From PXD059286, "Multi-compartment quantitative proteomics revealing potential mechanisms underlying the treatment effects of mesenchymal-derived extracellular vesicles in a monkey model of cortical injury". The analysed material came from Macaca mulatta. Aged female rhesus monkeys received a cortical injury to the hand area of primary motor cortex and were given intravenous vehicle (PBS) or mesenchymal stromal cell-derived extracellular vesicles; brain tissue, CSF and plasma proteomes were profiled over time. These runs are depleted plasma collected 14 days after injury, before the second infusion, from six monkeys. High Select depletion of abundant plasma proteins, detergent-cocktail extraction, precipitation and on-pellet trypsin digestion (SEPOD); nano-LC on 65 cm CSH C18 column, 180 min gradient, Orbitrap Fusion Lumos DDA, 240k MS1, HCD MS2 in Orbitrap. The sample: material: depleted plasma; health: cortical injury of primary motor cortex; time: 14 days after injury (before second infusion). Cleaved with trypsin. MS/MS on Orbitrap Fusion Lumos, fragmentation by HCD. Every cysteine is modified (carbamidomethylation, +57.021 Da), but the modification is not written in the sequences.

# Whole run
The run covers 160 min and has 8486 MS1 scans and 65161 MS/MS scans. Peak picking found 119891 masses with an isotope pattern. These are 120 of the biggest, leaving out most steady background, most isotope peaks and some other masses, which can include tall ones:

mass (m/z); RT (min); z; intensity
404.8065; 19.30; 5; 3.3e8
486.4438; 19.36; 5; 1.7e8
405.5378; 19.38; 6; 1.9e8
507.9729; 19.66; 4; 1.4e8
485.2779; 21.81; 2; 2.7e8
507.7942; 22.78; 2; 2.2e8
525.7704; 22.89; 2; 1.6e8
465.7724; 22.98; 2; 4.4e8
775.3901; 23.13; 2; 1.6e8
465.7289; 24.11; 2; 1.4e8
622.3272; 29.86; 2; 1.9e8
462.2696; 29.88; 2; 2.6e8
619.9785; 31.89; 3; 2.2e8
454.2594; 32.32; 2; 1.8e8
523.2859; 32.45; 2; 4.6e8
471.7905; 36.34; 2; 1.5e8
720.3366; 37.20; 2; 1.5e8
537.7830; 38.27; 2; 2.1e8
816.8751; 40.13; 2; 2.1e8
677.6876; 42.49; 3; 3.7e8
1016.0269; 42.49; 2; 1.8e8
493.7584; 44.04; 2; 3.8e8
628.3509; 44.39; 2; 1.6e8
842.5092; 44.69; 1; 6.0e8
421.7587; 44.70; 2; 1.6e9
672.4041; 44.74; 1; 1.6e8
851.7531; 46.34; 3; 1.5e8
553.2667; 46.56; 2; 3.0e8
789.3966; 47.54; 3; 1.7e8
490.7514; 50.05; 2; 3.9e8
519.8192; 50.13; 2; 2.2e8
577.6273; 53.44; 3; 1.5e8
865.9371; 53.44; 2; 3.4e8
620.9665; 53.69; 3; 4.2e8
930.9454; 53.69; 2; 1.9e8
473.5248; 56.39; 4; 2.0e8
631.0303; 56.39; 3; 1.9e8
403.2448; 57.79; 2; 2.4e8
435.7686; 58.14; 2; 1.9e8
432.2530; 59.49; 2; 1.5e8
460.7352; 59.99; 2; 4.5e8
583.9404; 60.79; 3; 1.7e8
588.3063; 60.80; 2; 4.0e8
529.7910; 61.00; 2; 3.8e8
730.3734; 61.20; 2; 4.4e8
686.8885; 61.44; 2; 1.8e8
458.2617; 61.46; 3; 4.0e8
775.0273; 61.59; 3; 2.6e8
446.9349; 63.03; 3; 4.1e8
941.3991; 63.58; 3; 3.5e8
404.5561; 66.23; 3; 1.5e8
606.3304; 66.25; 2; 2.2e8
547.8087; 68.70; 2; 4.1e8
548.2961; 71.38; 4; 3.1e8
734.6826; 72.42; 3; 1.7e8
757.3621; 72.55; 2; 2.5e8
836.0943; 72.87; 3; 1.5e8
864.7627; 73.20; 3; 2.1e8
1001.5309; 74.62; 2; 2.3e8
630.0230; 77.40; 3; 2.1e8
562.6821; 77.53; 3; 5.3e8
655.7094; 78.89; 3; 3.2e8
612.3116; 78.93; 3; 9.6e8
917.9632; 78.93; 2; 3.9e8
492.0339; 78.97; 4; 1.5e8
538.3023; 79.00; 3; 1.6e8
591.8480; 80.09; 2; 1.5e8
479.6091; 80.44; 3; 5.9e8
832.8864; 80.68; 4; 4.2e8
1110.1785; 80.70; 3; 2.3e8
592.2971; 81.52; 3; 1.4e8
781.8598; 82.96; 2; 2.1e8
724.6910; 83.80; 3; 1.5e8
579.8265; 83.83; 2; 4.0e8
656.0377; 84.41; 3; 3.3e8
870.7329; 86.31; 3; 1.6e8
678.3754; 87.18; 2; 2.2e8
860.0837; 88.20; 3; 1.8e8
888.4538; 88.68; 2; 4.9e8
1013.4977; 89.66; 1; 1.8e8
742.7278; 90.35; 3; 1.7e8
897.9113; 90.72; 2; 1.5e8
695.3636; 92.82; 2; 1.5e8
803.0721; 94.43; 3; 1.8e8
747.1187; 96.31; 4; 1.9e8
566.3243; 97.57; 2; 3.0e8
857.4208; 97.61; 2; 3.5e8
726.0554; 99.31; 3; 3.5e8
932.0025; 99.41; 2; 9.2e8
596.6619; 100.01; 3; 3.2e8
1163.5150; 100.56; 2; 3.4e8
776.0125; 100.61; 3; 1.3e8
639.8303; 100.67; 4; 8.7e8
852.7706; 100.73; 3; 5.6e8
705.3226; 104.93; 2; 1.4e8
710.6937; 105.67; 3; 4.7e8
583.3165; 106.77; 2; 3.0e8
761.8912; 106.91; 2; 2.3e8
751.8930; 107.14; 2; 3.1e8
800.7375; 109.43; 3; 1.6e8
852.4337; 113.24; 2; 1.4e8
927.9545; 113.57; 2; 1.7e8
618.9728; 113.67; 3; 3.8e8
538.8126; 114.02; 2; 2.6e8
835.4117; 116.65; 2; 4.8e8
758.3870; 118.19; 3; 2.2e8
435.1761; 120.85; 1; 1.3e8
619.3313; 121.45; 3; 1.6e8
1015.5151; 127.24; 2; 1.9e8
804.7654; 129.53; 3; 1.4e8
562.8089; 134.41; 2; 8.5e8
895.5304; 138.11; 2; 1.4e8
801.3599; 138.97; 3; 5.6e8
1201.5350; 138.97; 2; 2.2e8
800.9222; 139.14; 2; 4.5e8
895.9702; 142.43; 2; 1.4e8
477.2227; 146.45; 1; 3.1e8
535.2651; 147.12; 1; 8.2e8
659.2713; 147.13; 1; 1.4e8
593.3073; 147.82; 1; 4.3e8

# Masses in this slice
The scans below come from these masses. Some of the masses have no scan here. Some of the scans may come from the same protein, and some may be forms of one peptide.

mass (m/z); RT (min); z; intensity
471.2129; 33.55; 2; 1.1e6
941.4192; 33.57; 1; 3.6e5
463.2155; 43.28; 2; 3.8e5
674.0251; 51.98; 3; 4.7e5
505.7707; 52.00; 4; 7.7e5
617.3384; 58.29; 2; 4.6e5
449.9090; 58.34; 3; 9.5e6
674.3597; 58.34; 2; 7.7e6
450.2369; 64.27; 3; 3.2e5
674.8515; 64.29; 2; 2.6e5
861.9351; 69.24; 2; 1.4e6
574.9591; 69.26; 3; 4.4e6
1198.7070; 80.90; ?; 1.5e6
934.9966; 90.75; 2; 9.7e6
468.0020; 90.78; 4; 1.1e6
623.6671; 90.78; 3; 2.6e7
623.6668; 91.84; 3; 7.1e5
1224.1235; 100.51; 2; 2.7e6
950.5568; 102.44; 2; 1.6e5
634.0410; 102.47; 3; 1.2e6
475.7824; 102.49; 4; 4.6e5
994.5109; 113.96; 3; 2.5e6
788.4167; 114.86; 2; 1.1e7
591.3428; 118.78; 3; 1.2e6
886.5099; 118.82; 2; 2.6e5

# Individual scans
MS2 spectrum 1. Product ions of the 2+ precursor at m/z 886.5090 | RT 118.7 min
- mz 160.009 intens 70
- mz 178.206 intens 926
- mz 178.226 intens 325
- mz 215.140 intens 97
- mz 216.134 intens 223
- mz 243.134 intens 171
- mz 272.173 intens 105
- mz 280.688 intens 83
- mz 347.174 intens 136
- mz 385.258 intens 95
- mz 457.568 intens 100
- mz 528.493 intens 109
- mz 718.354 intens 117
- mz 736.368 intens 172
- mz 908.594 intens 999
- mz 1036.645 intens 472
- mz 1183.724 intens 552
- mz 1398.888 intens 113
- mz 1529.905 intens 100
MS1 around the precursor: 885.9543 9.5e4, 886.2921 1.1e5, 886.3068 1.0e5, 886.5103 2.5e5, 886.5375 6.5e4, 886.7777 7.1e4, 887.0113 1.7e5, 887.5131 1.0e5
Interpretation: LEMSKFQPTLLVLPR
Assignment confidence: probable
Ion assignments:
908.594 y8
1183.724 y10
1036.645 y9
216.134 internal SK
736.368 b6
243.134 b2
347.174 internal MSK
718.354 b6-H2O
272.173 y2
1529.905 y13
215.140 a2
385.258 y3

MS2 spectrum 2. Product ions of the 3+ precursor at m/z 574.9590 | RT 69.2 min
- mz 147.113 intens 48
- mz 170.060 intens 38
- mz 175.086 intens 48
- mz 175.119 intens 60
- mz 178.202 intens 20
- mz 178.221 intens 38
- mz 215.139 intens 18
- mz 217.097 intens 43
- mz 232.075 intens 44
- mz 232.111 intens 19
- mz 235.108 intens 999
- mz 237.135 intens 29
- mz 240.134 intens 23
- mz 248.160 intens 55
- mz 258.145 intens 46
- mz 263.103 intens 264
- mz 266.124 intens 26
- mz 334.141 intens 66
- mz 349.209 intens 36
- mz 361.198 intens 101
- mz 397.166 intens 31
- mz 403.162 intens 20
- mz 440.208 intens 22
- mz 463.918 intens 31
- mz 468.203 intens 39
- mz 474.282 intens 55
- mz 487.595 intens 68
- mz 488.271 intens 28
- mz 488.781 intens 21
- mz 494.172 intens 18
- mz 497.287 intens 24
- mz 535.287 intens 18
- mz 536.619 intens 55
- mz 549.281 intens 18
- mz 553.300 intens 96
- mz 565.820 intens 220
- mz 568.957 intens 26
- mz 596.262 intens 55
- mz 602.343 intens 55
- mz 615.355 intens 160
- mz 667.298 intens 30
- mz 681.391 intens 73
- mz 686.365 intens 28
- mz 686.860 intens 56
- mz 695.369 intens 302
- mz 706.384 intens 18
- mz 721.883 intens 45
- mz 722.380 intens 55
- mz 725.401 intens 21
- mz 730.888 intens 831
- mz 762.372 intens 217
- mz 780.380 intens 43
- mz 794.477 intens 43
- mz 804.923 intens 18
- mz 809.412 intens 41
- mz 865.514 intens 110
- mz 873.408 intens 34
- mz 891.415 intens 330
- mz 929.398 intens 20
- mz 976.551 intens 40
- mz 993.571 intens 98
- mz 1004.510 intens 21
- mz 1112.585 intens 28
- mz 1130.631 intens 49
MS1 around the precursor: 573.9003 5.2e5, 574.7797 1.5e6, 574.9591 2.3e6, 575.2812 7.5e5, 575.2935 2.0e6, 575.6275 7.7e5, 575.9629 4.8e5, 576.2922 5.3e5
Interpretation: DFACVHQALKGFTTK
Assignment confidence: confident
Ion assignments:
235.108 a2
730.888 y13^2+
695.369 y12^2+
263.103 b2
565.820 y10^2+
615.355 y11^2+
865.514 y8
993.571 y9
553.300 y5
681.391 y6
487.595 y13^3+
334.141 b3
686.860 y12-NH3^2+
536.619 y14^3+
248.160 y2
722.380 y13-NH3^2+
1130.631 y10
147.113 y1
721.883 y13-H2O^2+
232.075 internal AC
794.477 y7
976.551 y9-NH3
468.203 internal ACVH
349.209 y3
463.918 y12^3+
397.166 internal CVH
237.135 internal VH
686.365 y12-H2O^2+
568.957 prec-H2O^3+
266.124 internal HQ
497.287 y9^2+
488.781 y9-NH3^2+
929.398 b8
535.287 y5-H2O
494.172 b4

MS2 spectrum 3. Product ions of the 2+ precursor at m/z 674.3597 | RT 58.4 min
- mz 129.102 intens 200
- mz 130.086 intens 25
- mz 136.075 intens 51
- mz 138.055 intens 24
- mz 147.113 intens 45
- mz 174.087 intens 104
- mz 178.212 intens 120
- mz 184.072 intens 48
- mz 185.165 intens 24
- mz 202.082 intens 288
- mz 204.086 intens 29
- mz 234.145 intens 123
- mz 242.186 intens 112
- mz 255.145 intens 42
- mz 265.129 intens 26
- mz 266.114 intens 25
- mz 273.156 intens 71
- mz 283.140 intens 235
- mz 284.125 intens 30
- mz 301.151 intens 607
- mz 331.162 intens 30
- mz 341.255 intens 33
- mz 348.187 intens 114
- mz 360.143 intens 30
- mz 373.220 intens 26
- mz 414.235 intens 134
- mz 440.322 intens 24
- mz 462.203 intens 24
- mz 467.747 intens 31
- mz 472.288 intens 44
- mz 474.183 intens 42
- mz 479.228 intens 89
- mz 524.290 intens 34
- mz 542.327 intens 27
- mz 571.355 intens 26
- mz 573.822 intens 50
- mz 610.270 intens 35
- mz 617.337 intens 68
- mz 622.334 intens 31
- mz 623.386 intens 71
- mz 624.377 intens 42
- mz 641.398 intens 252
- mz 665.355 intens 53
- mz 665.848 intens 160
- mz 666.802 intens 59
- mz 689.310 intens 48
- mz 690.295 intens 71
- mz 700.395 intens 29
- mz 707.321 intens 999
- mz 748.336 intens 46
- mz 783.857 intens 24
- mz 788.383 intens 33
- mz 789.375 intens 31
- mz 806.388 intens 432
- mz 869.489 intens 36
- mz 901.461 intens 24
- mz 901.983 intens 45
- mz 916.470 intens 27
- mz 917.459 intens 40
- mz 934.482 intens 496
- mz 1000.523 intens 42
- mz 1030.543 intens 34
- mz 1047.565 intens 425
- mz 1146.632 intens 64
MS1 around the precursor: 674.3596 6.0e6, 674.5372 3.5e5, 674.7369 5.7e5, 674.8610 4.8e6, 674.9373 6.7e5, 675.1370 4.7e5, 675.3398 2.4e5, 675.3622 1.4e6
Interpretation: NSVIKVPMMNSK
Assignment confidence: confident
Ion assignments:
707.321 y6
301.151 b3
934.482 y8
806.388 y7
1047.565 y9
202.082 b2
641.398 b6
283.140 b3-H2O
129.102 y1-H2O
665.848 prec-NH3^2+
414.235 b4
234.145 y2
348.187 y3
242.186 internal IK
174.087 a2
479.228 y4
623.386 b6-H2O
273.156 a3
690.295 y6-NH3
617.337 y11^2+
1146.632 y10
665.355 prec-H2O^2+
573.822 y10^2+
184.072 b2-H2O
689.310 y6-H2O
147.113 y1
624.377 b6-NH3
474.183 internal PMMN
1000.523 b9
917.459 y8-NH3
869.489 b8
610.270 y5
524.290 y9^2+
1030.543 y9-NH3
788.383 y7-H2O
341.255 internal VIK
467.747 y8^2+
284.125 b3-NH3
331.162 y3-NH3
360.143 internal PMM
916.470 y8-H2O
542.327 b5
130.086 y1-NH3
462.203 y4-NH3
440.322 internal VIKV

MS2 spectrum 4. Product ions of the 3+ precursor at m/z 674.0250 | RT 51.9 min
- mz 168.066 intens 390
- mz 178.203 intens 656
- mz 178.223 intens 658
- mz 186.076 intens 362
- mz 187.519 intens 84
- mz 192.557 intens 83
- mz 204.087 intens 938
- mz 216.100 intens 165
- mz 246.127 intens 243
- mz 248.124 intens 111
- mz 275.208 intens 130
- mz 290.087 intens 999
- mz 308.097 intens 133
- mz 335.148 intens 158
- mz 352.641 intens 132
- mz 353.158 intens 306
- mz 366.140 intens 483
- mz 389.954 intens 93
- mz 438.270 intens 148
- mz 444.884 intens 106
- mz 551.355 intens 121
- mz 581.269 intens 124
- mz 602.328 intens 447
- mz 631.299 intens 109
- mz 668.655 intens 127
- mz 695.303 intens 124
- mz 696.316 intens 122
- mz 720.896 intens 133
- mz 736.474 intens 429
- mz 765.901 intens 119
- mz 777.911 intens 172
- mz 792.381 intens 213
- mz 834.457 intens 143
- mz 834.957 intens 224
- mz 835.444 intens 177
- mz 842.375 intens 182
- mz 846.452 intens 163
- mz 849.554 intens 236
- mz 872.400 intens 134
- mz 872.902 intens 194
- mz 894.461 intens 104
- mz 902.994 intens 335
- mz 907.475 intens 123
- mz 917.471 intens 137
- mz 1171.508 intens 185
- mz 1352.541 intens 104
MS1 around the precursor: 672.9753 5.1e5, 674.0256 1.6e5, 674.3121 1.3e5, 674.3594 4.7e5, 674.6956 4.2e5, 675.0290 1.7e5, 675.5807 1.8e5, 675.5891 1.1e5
Interpretation: SQHLDNFSNQIGKLYKK
Assignment confidence: confident
Ion assignments:
602.328 y15^3+
736.474 y6
902.994 y15^2+
353.158 b3
849.554 y7
834.957 y14^2+ iso1
1171.508 b10
842.375 b7
777.911 y13^2+
216.100 b2
335.148 b3-H2O
438.270 y3
834.457 y14^2+
275.208 y2
581.269 b5
695.303 b6
551.355 y4
894.461 y15-NH3^2+

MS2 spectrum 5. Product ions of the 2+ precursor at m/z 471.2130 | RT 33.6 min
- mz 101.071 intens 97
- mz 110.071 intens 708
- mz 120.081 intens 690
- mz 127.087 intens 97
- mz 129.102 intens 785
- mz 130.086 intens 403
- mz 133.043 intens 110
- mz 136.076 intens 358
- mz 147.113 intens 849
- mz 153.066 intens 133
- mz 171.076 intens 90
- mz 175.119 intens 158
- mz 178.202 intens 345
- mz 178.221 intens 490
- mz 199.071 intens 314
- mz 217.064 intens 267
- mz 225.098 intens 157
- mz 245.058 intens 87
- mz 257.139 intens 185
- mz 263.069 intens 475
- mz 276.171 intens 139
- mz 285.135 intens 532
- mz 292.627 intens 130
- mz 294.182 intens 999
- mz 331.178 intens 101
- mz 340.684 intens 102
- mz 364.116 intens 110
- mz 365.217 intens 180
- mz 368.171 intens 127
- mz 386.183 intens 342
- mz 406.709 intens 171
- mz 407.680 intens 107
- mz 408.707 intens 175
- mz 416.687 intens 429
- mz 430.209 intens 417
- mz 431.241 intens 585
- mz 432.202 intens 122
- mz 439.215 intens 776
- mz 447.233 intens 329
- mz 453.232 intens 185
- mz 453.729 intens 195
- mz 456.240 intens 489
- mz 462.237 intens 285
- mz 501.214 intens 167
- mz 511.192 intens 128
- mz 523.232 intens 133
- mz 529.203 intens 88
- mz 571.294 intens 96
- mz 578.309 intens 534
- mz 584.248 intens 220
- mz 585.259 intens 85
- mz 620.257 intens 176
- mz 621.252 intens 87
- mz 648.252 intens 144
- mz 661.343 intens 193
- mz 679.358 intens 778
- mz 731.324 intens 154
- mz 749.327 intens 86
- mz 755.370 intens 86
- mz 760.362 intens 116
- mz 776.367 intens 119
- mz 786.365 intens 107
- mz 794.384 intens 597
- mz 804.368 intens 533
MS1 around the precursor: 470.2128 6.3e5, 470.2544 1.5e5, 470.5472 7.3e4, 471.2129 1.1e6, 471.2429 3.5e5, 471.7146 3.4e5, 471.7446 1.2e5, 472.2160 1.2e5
Interpretation: M(ox)DTFHFK
Assignment confidence: confident
Ion assignments:
294.182 y2
147.113 y1
129.102 y1-H2O
679.358 y5
439.215 prec-CH4SO^2+
110.071 H immonium
120.081 F immonium
794.384 y6
431.241 y3
578.309 y4
285.135 internal FH
263.069 b2
130.086 y1-NH3
386.183 internal TFH
199.071 b2-CH4SO
584.248 b5-CH4SO
661.343 y5-H2O
257.139 internal FH-CO
501.214 internal DTFH
276.171 y2-H2O
511.192 b4
368.171 internal TFH-H2O
432.202 internal FHF
776.367 y6-H2O
364.116 b3
331.178 y5-H2O^2+
245.058 b2-H2O

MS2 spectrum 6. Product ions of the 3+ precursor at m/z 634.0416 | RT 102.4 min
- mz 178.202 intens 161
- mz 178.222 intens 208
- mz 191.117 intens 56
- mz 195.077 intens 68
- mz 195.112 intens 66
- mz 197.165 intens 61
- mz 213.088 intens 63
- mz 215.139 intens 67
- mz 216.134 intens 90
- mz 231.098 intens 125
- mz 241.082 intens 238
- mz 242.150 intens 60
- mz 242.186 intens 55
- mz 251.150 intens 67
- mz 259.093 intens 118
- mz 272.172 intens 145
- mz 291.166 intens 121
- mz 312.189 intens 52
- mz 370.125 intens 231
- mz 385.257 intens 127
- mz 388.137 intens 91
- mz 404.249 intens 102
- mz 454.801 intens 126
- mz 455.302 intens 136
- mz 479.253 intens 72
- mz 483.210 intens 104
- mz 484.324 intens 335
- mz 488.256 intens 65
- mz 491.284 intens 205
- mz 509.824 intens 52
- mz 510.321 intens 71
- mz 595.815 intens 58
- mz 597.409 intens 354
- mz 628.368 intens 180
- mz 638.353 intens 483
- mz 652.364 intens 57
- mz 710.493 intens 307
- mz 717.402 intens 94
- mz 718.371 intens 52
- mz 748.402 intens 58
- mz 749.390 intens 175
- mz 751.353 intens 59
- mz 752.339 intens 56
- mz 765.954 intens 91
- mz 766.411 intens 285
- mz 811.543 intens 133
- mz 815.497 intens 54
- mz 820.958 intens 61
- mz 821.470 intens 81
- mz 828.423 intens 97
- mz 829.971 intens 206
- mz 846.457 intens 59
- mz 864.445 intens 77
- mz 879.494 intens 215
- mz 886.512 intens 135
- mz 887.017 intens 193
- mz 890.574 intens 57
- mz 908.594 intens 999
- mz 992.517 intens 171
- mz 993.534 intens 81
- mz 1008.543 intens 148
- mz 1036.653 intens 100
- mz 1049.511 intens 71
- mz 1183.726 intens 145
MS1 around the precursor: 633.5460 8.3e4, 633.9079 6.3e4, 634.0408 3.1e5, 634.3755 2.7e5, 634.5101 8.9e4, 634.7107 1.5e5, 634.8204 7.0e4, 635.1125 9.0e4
Compared with scan 1, the neutral mass is about 128.10 Da heavier. The peaks in common include that scan's y2, y3, y8, y9 and y10.
Interpretation: KLEMSKFQPTLLVLPR
Assignment confidence: confident
Ion assignments:
908.594 y8
597.409 y5
484.324 y4
710.493 y6
829.971 y14^2+
887.017 y15^2+ iso1
628.368 prec-NH3^3+
992.517 b8
1183.726 y10
272.172 y2
455.302 y8^2+ iso1
886.512 y15^2+
811.543 y7
385.257 y3
454.801 y8^2+
1036.653 y9
717.402 b6
216.134 internal SK
510.321 y9-NH3^2+
215.139 internal TL
488.256 b8-NH3^2+
820.958 y14-H2O^2+
846.457 b7-H2O
595.815 b10^2+
652.364 b11^2+
890.574 y8-H2O
242.186 b2
509.824 y9-H2O^2+

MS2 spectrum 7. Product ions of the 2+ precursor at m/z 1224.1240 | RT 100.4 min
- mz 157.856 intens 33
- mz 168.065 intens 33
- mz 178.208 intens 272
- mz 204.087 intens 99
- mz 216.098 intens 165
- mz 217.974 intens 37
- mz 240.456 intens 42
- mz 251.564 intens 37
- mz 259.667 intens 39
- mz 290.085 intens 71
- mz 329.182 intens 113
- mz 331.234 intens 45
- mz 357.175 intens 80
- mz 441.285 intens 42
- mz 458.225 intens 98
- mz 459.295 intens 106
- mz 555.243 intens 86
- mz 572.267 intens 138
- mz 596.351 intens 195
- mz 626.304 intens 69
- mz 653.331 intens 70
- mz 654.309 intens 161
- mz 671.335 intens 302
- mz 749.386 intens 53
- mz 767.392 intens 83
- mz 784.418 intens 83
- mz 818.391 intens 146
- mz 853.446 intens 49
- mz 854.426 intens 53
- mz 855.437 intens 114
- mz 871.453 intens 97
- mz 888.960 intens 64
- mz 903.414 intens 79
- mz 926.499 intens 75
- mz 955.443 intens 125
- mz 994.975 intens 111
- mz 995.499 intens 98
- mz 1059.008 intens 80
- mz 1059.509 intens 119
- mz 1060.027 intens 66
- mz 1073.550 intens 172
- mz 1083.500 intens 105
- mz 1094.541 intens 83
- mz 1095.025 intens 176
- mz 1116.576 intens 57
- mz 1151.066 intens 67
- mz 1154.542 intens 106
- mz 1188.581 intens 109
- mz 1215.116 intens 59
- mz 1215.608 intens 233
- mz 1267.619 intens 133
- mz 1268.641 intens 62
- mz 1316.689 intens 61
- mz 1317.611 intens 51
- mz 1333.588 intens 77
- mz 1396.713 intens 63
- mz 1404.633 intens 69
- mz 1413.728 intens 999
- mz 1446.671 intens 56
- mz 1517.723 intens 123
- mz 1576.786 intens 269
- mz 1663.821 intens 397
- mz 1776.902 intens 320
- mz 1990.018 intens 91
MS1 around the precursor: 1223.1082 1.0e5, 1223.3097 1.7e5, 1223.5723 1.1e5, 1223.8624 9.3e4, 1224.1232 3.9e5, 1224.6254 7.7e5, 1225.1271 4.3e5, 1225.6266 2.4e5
Interpretation: TNLENVLSYPKDFACVHQALK
Assignment confidence: confident
Ion assignments:
1413.728 y12
1663.821 y14
1776.902 y15
671.335 b6
1576.786 y13
1215.608 prec-NH3^2+
596.351 y5
1073.550 y9
216.098 b2
654.309 b6-NH3
572.267 b5
1059.509 b18^2+ iso1
329.182 b3
994.975 b17^2+
1188.581 y10
459.295 y4
458.225 b4
995.499 y17^2+
871.453 b8
1990.018 y17
555.243 b5-NH3
784.418 b7
1094.541 b19^2+
767.392 b7-NH3
357.175 internal NLE
1059.008 b18^2+
926.499 y8
653.331 b6-H2O
1151.066 b20^2+
1060.027 y18^2+
888.960 y15^2+
1396.713 y12-NH3
1316.689 y11
1215.116 prec-H2O^2+
1116.576 y19^2+
854.426 b8-NH3
853.446 b8-H2O
331.234 y3
441.285 y4-H2O

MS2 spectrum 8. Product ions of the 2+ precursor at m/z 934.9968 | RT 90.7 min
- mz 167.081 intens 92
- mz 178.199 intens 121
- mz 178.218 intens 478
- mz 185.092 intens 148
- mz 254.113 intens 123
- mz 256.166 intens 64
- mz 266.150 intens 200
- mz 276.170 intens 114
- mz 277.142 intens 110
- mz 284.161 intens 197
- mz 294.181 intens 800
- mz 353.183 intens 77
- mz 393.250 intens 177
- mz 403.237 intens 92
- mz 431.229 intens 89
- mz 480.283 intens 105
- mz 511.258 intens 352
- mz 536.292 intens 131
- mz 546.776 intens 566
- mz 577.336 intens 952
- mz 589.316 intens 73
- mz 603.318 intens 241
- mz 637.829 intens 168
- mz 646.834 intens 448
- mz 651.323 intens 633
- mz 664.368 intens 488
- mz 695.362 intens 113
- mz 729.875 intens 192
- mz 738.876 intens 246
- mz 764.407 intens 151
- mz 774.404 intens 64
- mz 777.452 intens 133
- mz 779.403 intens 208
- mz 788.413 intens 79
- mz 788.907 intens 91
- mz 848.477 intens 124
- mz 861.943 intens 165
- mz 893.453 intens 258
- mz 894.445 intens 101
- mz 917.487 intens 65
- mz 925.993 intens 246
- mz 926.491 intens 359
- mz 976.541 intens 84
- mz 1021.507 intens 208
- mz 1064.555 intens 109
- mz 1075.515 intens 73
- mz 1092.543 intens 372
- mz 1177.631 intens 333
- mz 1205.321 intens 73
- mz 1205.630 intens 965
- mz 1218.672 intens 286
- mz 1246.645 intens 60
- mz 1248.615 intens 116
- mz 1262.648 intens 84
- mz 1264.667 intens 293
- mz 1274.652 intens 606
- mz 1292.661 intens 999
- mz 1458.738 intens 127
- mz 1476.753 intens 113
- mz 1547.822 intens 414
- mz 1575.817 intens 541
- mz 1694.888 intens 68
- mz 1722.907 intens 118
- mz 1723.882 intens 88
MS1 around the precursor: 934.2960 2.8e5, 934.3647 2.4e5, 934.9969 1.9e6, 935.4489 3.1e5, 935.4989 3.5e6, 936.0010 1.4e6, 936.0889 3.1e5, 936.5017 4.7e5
Interpretation: HRLEDIEQALSPSVFK
Assignment confidence: confident
Ion assignments:
1292.661 b11
1205.630 b10
577.336 y5
294.181 y2
651.323 b5
1274.652 b11-H2O
546.776 b9^2+
1575.817 b14
664.368 y6
646.834 b11^2+
1547.822 a14
1092.543 b9
926.491 prec-NH3^2+
511.258 b8^2+
1177.631 a10
1264.667 a11
1218.672 y11
893.453 b7
925.993 prec-H2O^2+
738.876 b13^2+
603.318 b10^2+
1021.507 b8
779.403 b14-H2O^2+
266.150 internal PSV-H2O
284.161 internal PSV
729.875 b13-H2O^2+
393.250 y3
637.829 b11-H2O^2+
861.943 b15^2+
764.407 b6
185.092 internal SP
777.452 y7
536.292 b4
1458.738 b13-H2O
276.170 y2-H2O
1476.753 b13
695.362 b12^2+
277.142 b2-NH3
1064.555 a9
480.283 y4
167.081 internal SP-H2O
431.229 internal PSVF
976.541 y9
788.413 b14^2+
1075.515 b9-NH3

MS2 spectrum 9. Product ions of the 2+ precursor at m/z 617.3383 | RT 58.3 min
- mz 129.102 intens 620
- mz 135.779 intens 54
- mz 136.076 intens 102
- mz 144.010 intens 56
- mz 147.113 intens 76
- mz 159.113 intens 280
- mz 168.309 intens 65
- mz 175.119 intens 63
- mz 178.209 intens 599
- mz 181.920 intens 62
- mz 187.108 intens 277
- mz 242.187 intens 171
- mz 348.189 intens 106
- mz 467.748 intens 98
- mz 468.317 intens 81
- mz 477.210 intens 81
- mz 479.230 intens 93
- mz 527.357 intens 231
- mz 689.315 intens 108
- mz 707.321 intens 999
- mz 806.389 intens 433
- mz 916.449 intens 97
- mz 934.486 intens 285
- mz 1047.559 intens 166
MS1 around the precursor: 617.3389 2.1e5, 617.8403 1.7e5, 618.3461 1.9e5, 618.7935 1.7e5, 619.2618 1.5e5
Compared with scan 3, the neutral mass is about 114.04 Da lighter. Recurring here: scan 3's y1, y3, y4, y6, y7, y8, y8^2+ and y9. Shifted by that mass: that scan's b3 to 187.108 (b2 here), b6 to 527.357 (b5 here).
Interpretation: SVIKVPMMNSK
Assignment confidence: confident
Ion assignments:
707.321 y6
129.102 y1-H2O
806.389 y7
934.486 y8
159.113 a2
187.108 b2
527.357 b5
242.187 internal IK
1047.559 y9
689.315 y6-H2O
348.189 y3
467.748 y8^2+
479.230 y4
147.113 y1

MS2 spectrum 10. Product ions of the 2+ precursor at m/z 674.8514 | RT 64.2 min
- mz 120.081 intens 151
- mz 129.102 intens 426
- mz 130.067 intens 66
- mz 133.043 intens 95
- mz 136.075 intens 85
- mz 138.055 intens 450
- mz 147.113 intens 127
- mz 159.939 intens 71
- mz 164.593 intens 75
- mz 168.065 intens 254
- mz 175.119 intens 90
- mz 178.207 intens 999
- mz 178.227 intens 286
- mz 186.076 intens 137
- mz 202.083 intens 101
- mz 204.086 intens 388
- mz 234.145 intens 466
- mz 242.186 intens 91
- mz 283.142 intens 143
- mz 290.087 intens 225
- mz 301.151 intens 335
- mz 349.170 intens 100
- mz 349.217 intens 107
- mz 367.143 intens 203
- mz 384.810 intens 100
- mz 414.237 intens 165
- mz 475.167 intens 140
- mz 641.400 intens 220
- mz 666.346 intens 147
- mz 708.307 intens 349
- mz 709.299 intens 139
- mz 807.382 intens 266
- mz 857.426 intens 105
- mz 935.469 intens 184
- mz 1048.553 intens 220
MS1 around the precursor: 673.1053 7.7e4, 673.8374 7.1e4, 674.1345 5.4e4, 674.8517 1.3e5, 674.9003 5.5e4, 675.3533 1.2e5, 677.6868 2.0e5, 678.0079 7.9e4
Compared with scan 3, the neutral mass is about 0.98 Da heavier. Recurring here: scan 3's b2, b3, b4, b6, y1 and y2. Shifted by that mass: scan 3's y3 to 349.170, y6 to 708.307, y7 to 807.382, y8 to 935.469, y9 to 1048.553.
Interpretation: NSVIKVPMMN(deam)SK
Assignment confidence: confident
Ion assignments:
234.145 y2
129.102 y1-H2O
708.307 y6
301.151 b3
807.382 y7
1048.553 y9
641.400 b6
935.469 y8
414.237 b4
666.346 prec-NH3^2+
283.142 b3-H2O
475.167 internal PMMN(deam)
147.113 y1
202.083 b2
349.170 y3

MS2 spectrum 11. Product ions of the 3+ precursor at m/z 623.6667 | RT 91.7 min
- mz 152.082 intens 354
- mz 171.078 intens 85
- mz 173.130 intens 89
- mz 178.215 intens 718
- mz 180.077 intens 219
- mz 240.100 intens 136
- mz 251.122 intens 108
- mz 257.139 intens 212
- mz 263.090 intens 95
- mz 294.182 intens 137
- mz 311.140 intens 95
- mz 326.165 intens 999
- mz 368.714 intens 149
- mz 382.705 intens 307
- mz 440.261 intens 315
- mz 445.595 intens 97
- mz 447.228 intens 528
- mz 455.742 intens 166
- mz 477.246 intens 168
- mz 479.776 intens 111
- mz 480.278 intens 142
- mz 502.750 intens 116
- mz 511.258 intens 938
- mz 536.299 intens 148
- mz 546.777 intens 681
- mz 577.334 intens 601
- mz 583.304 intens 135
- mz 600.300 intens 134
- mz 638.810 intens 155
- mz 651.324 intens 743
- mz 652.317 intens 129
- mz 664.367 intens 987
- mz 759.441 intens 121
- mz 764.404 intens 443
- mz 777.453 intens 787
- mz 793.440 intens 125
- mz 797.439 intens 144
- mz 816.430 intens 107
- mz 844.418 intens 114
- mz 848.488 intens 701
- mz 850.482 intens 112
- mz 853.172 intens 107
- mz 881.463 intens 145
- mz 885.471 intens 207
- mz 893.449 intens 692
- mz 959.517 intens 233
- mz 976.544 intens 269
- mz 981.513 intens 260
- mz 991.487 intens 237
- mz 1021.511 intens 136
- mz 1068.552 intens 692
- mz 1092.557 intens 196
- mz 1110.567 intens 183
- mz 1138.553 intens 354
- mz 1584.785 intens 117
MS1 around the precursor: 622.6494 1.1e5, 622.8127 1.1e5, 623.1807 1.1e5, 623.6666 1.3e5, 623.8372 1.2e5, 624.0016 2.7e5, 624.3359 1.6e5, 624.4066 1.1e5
Same neutral mass as scan 8, in a different charge state. Recurring here: scan 8's b9, b9^2+, y2, y4, y5, y6, y7 and y9.
Interpretation: HRLEDIEQALSPSVFK
Assignment confidence: confident
Ion assignments:
326.165 b5^2+
664.367 y6
511.258 b8^2+
777.453 y7
651.324 b5
848.488 y8
893.449 b7
546.777 b9^2+
577.334 y5
447.228 b7^2+
764.404 b6
382.705 b6^2+
976.544 y9
959.517 y9-NH3
1092.557 b9
536.299 b4
480.278 y4
294.182 y2
1021.511 b8
759.441 y7-H2O
502.750 b8-NH3^2+
479.776 y9-H2O^2+

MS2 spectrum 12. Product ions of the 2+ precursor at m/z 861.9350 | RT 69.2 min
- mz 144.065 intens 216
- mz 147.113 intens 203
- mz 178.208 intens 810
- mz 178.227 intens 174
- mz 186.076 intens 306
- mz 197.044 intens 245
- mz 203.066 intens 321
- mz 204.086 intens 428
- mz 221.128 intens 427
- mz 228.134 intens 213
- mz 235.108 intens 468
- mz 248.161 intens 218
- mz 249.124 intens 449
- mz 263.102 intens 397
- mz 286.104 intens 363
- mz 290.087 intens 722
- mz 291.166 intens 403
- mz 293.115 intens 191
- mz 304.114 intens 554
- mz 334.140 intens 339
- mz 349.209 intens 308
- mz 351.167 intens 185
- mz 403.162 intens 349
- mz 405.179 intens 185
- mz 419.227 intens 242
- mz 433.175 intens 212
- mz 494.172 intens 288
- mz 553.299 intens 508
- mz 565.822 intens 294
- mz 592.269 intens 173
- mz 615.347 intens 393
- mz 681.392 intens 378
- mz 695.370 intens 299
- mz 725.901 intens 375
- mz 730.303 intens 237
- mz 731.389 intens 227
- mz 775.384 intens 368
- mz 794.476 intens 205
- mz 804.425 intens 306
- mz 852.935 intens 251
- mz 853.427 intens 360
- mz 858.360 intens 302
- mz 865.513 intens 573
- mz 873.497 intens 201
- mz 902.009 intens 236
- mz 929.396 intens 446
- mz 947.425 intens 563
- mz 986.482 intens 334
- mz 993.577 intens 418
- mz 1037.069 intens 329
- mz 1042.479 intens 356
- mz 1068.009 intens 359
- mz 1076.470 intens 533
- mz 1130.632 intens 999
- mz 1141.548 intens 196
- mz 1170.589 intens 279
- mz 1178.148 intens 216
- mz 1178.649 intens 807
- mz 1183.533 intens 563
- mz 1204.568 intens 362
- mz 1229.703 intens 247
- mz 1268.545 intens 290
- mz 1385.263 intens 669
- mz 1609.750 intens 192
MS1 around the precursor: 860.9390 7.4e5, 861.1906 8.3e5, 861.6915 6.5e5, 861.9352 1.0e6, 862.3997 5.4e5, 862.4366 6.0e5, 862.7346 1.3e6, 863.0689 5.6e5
The same neutral mass as scan 2, in a different charge state and at about the same time. The peaks in common include scan 2's y6, y7, y8, y9, y10, y10^2+, y11^2+ and y12^2+.
Interpretation: DFACVHQALKGFTTK
Assignment confidence: confident
Ion assignments:
1130.632 y10
865.513 y8
553.299 y5
235.108 a2
929.396 b8
993.577 y9
263.102 b2
615.347 y11^2+
681.392 y6
853.427 prec-NH3^2+
1042.479 b9
334.140 b3
349.209 y3
804.425 y14^2+
858.360 b7
695.370 y12^2+
565.822 y10^2+
494.172 b4
1170.589 b10
852.935 prec-H2O^2+
1229.703 y11
730.303 b6
248.161 y2
794.476 y7
147.113 y1
Likely interfering peptide: SDTFYSFKYEIKEGDCPVQSGK/3 at m/z 862.40, with b2 203.066, y3 291.166, b3 304.114, y4 419.227, y9 947.425, y10 1076.470, y11 1204.568, b10 1268.545, y14 1609.750

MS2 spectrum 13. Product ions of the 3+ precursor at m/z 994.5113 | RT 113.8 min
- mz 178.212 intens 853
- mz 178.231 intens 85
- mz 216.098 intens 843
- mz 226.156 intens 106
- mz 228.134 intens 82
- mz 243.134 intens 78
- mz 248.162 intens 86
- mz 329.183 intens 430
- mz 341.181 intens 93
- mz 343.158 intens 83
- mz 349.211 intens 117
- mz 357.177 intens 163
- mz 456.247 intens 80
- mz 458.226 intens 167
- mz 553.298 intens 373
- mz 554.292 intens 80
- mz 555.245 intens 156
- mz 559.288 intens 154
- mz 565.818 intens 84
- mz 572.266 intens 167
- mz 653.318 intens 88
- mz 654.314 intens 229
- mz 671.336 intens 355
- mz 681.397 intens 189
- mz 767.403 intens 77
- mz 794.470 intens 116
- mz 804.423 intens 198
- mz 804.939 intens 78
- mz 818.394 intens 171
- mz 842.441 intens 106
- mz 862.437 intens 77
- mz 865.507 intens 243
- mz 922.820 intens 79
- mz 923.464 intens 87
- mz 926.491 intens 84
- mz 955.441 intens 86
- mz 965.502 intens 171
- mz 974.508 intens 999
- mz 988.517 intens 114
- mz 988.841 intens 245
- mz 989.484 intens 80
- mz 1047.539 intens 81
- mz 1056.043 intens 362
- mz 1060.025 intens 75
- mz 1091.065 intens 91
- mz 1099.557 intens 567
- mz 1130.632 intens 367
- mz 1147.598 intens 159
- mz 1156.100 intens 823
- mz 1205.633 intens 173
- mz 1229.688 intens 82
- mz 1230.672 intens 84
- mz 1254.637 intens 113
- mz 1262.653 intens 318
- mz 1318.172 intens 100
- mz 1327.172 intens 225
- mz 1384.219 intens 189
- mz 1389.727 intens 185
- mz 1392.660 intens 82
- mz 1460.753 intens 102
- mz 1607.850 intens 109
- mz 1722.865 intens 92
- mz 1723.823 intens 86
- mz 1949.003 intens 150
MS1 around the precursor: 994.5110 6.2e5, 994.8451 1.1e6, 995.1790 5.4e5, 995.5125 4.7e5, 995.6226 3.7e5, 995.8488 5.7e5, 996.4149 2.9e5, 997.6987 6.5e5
Against scan 7, the neutral mass is about 534.28 Da heavier. Recurring here: scan 7's b2, b3, b4, b5 and b6. Moved by the same mass: that scan's y3 to 865.507 (y8 here), y5 to 1130.632 (y10 here), y8 to 1460.753 (y13 here), y9 to 1607.850 (y14 here), y10 to 1722.865 (y15 here).
Interpretation: TNLENVLSYPKDFACVHQALKGFTTK
Assignment confidence: confident
Ion assignments:
974.508 y17^2+
216.098 b2
1156.100 y20^2+
1099.557 y19^2+
329.183 b3
553.298 y5
1130.632 y10
1056.043 y18^2+
671.336 b6
1262.653 y22^2+
988.841 prec-NH3^3+
865.507 y8
654.314 b6-NH3
1327.172 y23^2+
804.423 y14^2+
681.397 y6
1389.727 y12
1205.633 y21^2+
965.502 y17-H2O^2+
572.266 b5
458.226 b4
357.177 internal NLE
1147.598 y20-NH3^2+
555.245 b5-NH3
559.288 internal PKDFA
349.211 y3
794.470 y7
988.517 prec-H2O^3+
1607.850 y14
226.156 internal PK
1460.753 y13
1318.172 y23-H2O^2+
341.181 internal PKD
1722.865 y15
653.318 b6-H2O
248.162 y2
565.818 y10^2+
343.158 internal ENV
228.134 internal NL
1229.688 y11
1047.539 y18-NH3^2+
456.247 internal LENV
922.820 y24^3+
243.134 internal LE
767.403 b7-NH3

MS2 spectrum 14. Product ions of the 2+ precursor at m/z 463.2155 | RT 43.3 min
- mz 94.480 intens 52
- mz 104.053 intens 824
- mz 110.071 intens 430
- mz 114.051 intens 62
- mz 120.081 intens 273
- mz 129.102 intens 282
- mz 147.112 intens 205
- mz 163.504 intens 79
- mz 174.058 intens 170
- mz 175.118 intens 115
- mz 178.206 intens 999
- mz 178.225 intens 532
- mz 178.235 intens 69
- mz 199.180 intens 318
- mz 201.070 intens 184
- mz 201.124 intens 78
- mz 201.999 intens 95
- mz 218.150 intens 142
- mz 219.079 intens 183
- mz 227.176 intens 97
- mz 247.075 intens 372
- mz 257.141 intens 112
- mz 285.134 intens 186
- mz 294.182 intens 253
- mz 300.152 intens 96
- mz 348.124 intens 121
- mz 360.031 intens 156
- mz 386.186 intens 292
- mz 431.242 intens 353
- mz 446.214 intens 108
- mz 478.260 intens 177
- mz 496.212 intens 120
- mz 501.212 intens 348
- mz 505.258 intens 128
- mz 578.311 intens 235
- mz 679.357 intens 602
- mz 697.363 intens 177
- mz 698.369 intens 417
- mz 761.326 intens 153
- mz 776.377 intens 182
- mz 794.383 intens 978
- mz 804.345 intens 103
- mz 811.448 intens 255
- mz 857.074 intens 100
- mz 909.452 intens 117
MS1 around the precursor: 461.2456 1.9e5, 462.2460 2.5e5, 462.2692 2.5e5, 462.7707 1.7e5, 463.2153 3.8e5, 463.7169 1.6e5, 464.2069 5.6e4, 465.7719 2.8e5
Against scan 5, the neutral mass is about 16.00 Da lighter. The peaks in common include that scan's y1, y2, y3, y4, y5 and y6. Shifted by that mass: scan 5's b2 to 247.075, b3 to 348.124.
Interpretation: MDTFHFK
Assignment confidence: confident
Ion assignments:
794.383 y6
104.053 M immonium
679.357 y5
110.071 H immonium
247.075 b2
431.242 y3
501.212 internal DTFH
386.186 internal TFH
129.102 y1-H2O
120.081 F immonium
294.182 y2
578.311 y4
147.112 y1
285.134 internal FH
219.079 a2
776.377 y6-H2O
348.124 b3
257.141 internal FH-CO

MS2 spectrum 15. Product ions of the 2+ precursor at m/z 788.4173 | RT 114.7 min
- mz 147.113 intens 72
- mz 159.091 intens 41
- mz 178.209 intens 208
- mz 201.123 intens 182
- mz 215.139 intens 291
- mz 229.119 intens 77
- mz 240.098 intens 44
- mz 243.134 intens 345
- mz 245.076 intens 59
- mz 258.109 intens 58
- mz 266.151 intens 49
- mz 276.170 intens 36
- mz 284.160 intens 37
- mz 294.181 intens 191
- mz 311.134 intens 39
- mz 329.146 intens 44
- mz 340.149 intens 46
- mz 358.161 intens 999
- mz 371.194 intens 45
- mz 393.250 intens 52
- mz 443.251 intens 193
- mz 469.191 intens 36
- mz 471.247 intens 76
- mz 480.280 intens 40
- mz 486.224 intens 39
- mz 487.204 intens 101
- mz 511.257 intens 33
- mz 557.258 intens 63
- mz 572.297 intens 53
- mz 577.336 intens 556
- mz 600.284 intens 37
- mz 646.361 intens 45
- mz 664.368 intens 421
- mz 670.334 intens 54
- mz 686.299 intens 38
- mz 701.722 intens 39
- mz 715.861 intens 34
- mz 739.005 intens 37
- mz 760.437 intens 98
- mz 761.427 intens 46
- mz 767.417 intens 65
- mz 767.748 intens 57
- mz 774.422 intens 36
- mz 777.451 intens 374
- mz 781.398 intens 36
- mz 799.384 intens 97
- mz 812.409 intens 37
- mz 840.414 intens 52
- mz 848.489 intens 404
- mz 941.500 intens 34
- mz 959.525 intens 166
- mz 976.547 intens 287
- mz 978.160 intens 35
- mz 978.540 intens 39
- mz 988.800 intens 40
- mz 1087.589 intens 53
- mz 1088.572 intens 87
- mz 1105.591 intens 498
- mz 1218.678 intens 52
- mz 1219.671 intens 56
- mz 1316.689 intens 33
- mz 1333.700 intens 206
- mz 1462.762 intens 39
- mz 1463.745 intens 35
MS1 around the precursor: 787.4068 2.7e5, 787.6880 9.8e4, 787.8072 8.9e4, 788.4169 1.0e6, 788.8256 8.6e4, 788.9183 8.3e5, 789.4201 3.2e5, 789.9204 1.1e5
Against scan 11, the neutral mass is about 293.16 Da lighter. The peaks in common include scan 11's y2, y4, y5, y6, y7, y8 and y9. Moved by the same mass: that scan's b4 to 243.134 (b2 here), b5 to 358.161 (b3 here), b6 to 471.247 (b4 here), b7 to 600.284 (b5 here), b9 to 799.384 (b7 here).
Interpretation: LEDIEQALSPSVFK
Assignment confidence: confident
Ion assignments:
358.161 b3
577.336 y5
1105.591 y10
664.368 y6
848.489 y8
777.451 y7
243.134 b2
215.139 a2
976.547 y9
1333.700 y12
443.251 a4
294.181 y2
201.123 internal LS
959.525 y9-NH3
487.204 internal EDIE
799.384 b7
1088.572 y10-NH3
229.119 internal DI
471.247 b4
147.113 y1
245.076 internal ED
258.109 internal EQ
1219.671 y11 iso1
1087.589 y10-H2O
572.297 a5
1218.678 y11
393.250 y3
266.151 internal PSV-H2O
340.149 b3-H2O
646.361 y6-H2O
371.194 internal IEQ
329.146 internal EQA
240.098 internal EQ-H2O
480.280 y4
311.134 internal EQA-H2O
486.224 internal DIEQ
600.284 b5
284.160 internal PSV
276.170 y2-H2O

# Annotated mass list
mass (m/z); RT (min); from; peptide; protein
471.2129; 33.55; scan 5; M(ox)DTFHFK; SERPING1
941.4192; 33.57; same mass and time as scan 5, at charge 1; M(ox)DTFHFK; SERPING1
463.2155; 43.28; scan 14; MDTFHFK; SERPING1
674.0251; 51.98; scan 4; SQHLDNFSNQIGKLYKK; Coagulation factor V (G7MFA4)
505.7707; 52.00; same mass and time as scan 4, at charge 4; SQHLDNFSNQIGKLYKK; Coagulation factor V (G7MFA4)
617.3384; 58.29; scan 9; SVIKVPMMNSK; SERPING1
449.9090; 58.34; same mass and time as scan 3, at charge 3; NSVIKVPMMNSK; SERPING1
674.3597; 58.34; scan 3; NSVIKVPMMNSK; SERPING1
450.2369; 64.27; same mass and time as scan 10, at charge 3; NSVIKVPMMN(deam)SK; SERPING1
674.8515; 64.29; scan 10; NSVIKVPMMN(deam)SK; SERPING1
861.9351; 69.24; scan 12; DFACVHQALKGFTTK; SERPING1
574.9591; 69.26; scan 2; DFACVHQALKGFTTK; SERPING1
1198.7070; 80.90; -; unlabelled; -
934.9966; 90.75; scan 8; HRLEDIEQALSPSVFK; SERPING1
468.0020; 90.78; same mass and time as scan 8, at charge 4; HRLEDIEQALSPSVFK; SERPING1
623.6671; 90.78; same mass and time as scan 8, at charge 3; HRLEDIEQALSPSVFK; SERPING1
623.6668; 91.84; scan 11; HRLEDIEQALSPSVFK; SERPING1
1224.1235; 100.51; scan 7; TNLENVLSYPKDFACVHQALK; SERPING1
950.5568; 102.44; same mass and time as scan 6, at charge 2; KLEMSKFQPTLLVLPR; SERPING1
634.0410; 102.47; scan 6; KLEMSKFQPTLLVLPR; SERPING1
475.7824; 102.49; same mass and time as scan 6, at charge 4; KLEMSKFQPTLLVLPR; SERPING1
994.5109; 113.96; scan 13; TNLENVLSYPKDFACVHQALKGFTTK; SERPING1
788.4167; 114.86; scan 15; LEDIEQALSPSVFK; SERPING1
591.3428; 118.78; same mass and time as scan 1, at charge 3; LEMSKFQPTLLVLPR; SERPING1
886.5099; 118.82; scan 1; LEMSKFQPTLLVLPR; SERPING1

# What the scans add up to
- Scans 1, 2, 3, 5, 6, 7, 8, 9, 10, 11, 12, 13, 14 and 15: 10 peptides of Plasma protease C1 inhibitor (SERPING1, F7F4G6). These scans cover residues 318-343, 437-455, 492-507 and 512-527 of its 627 residues.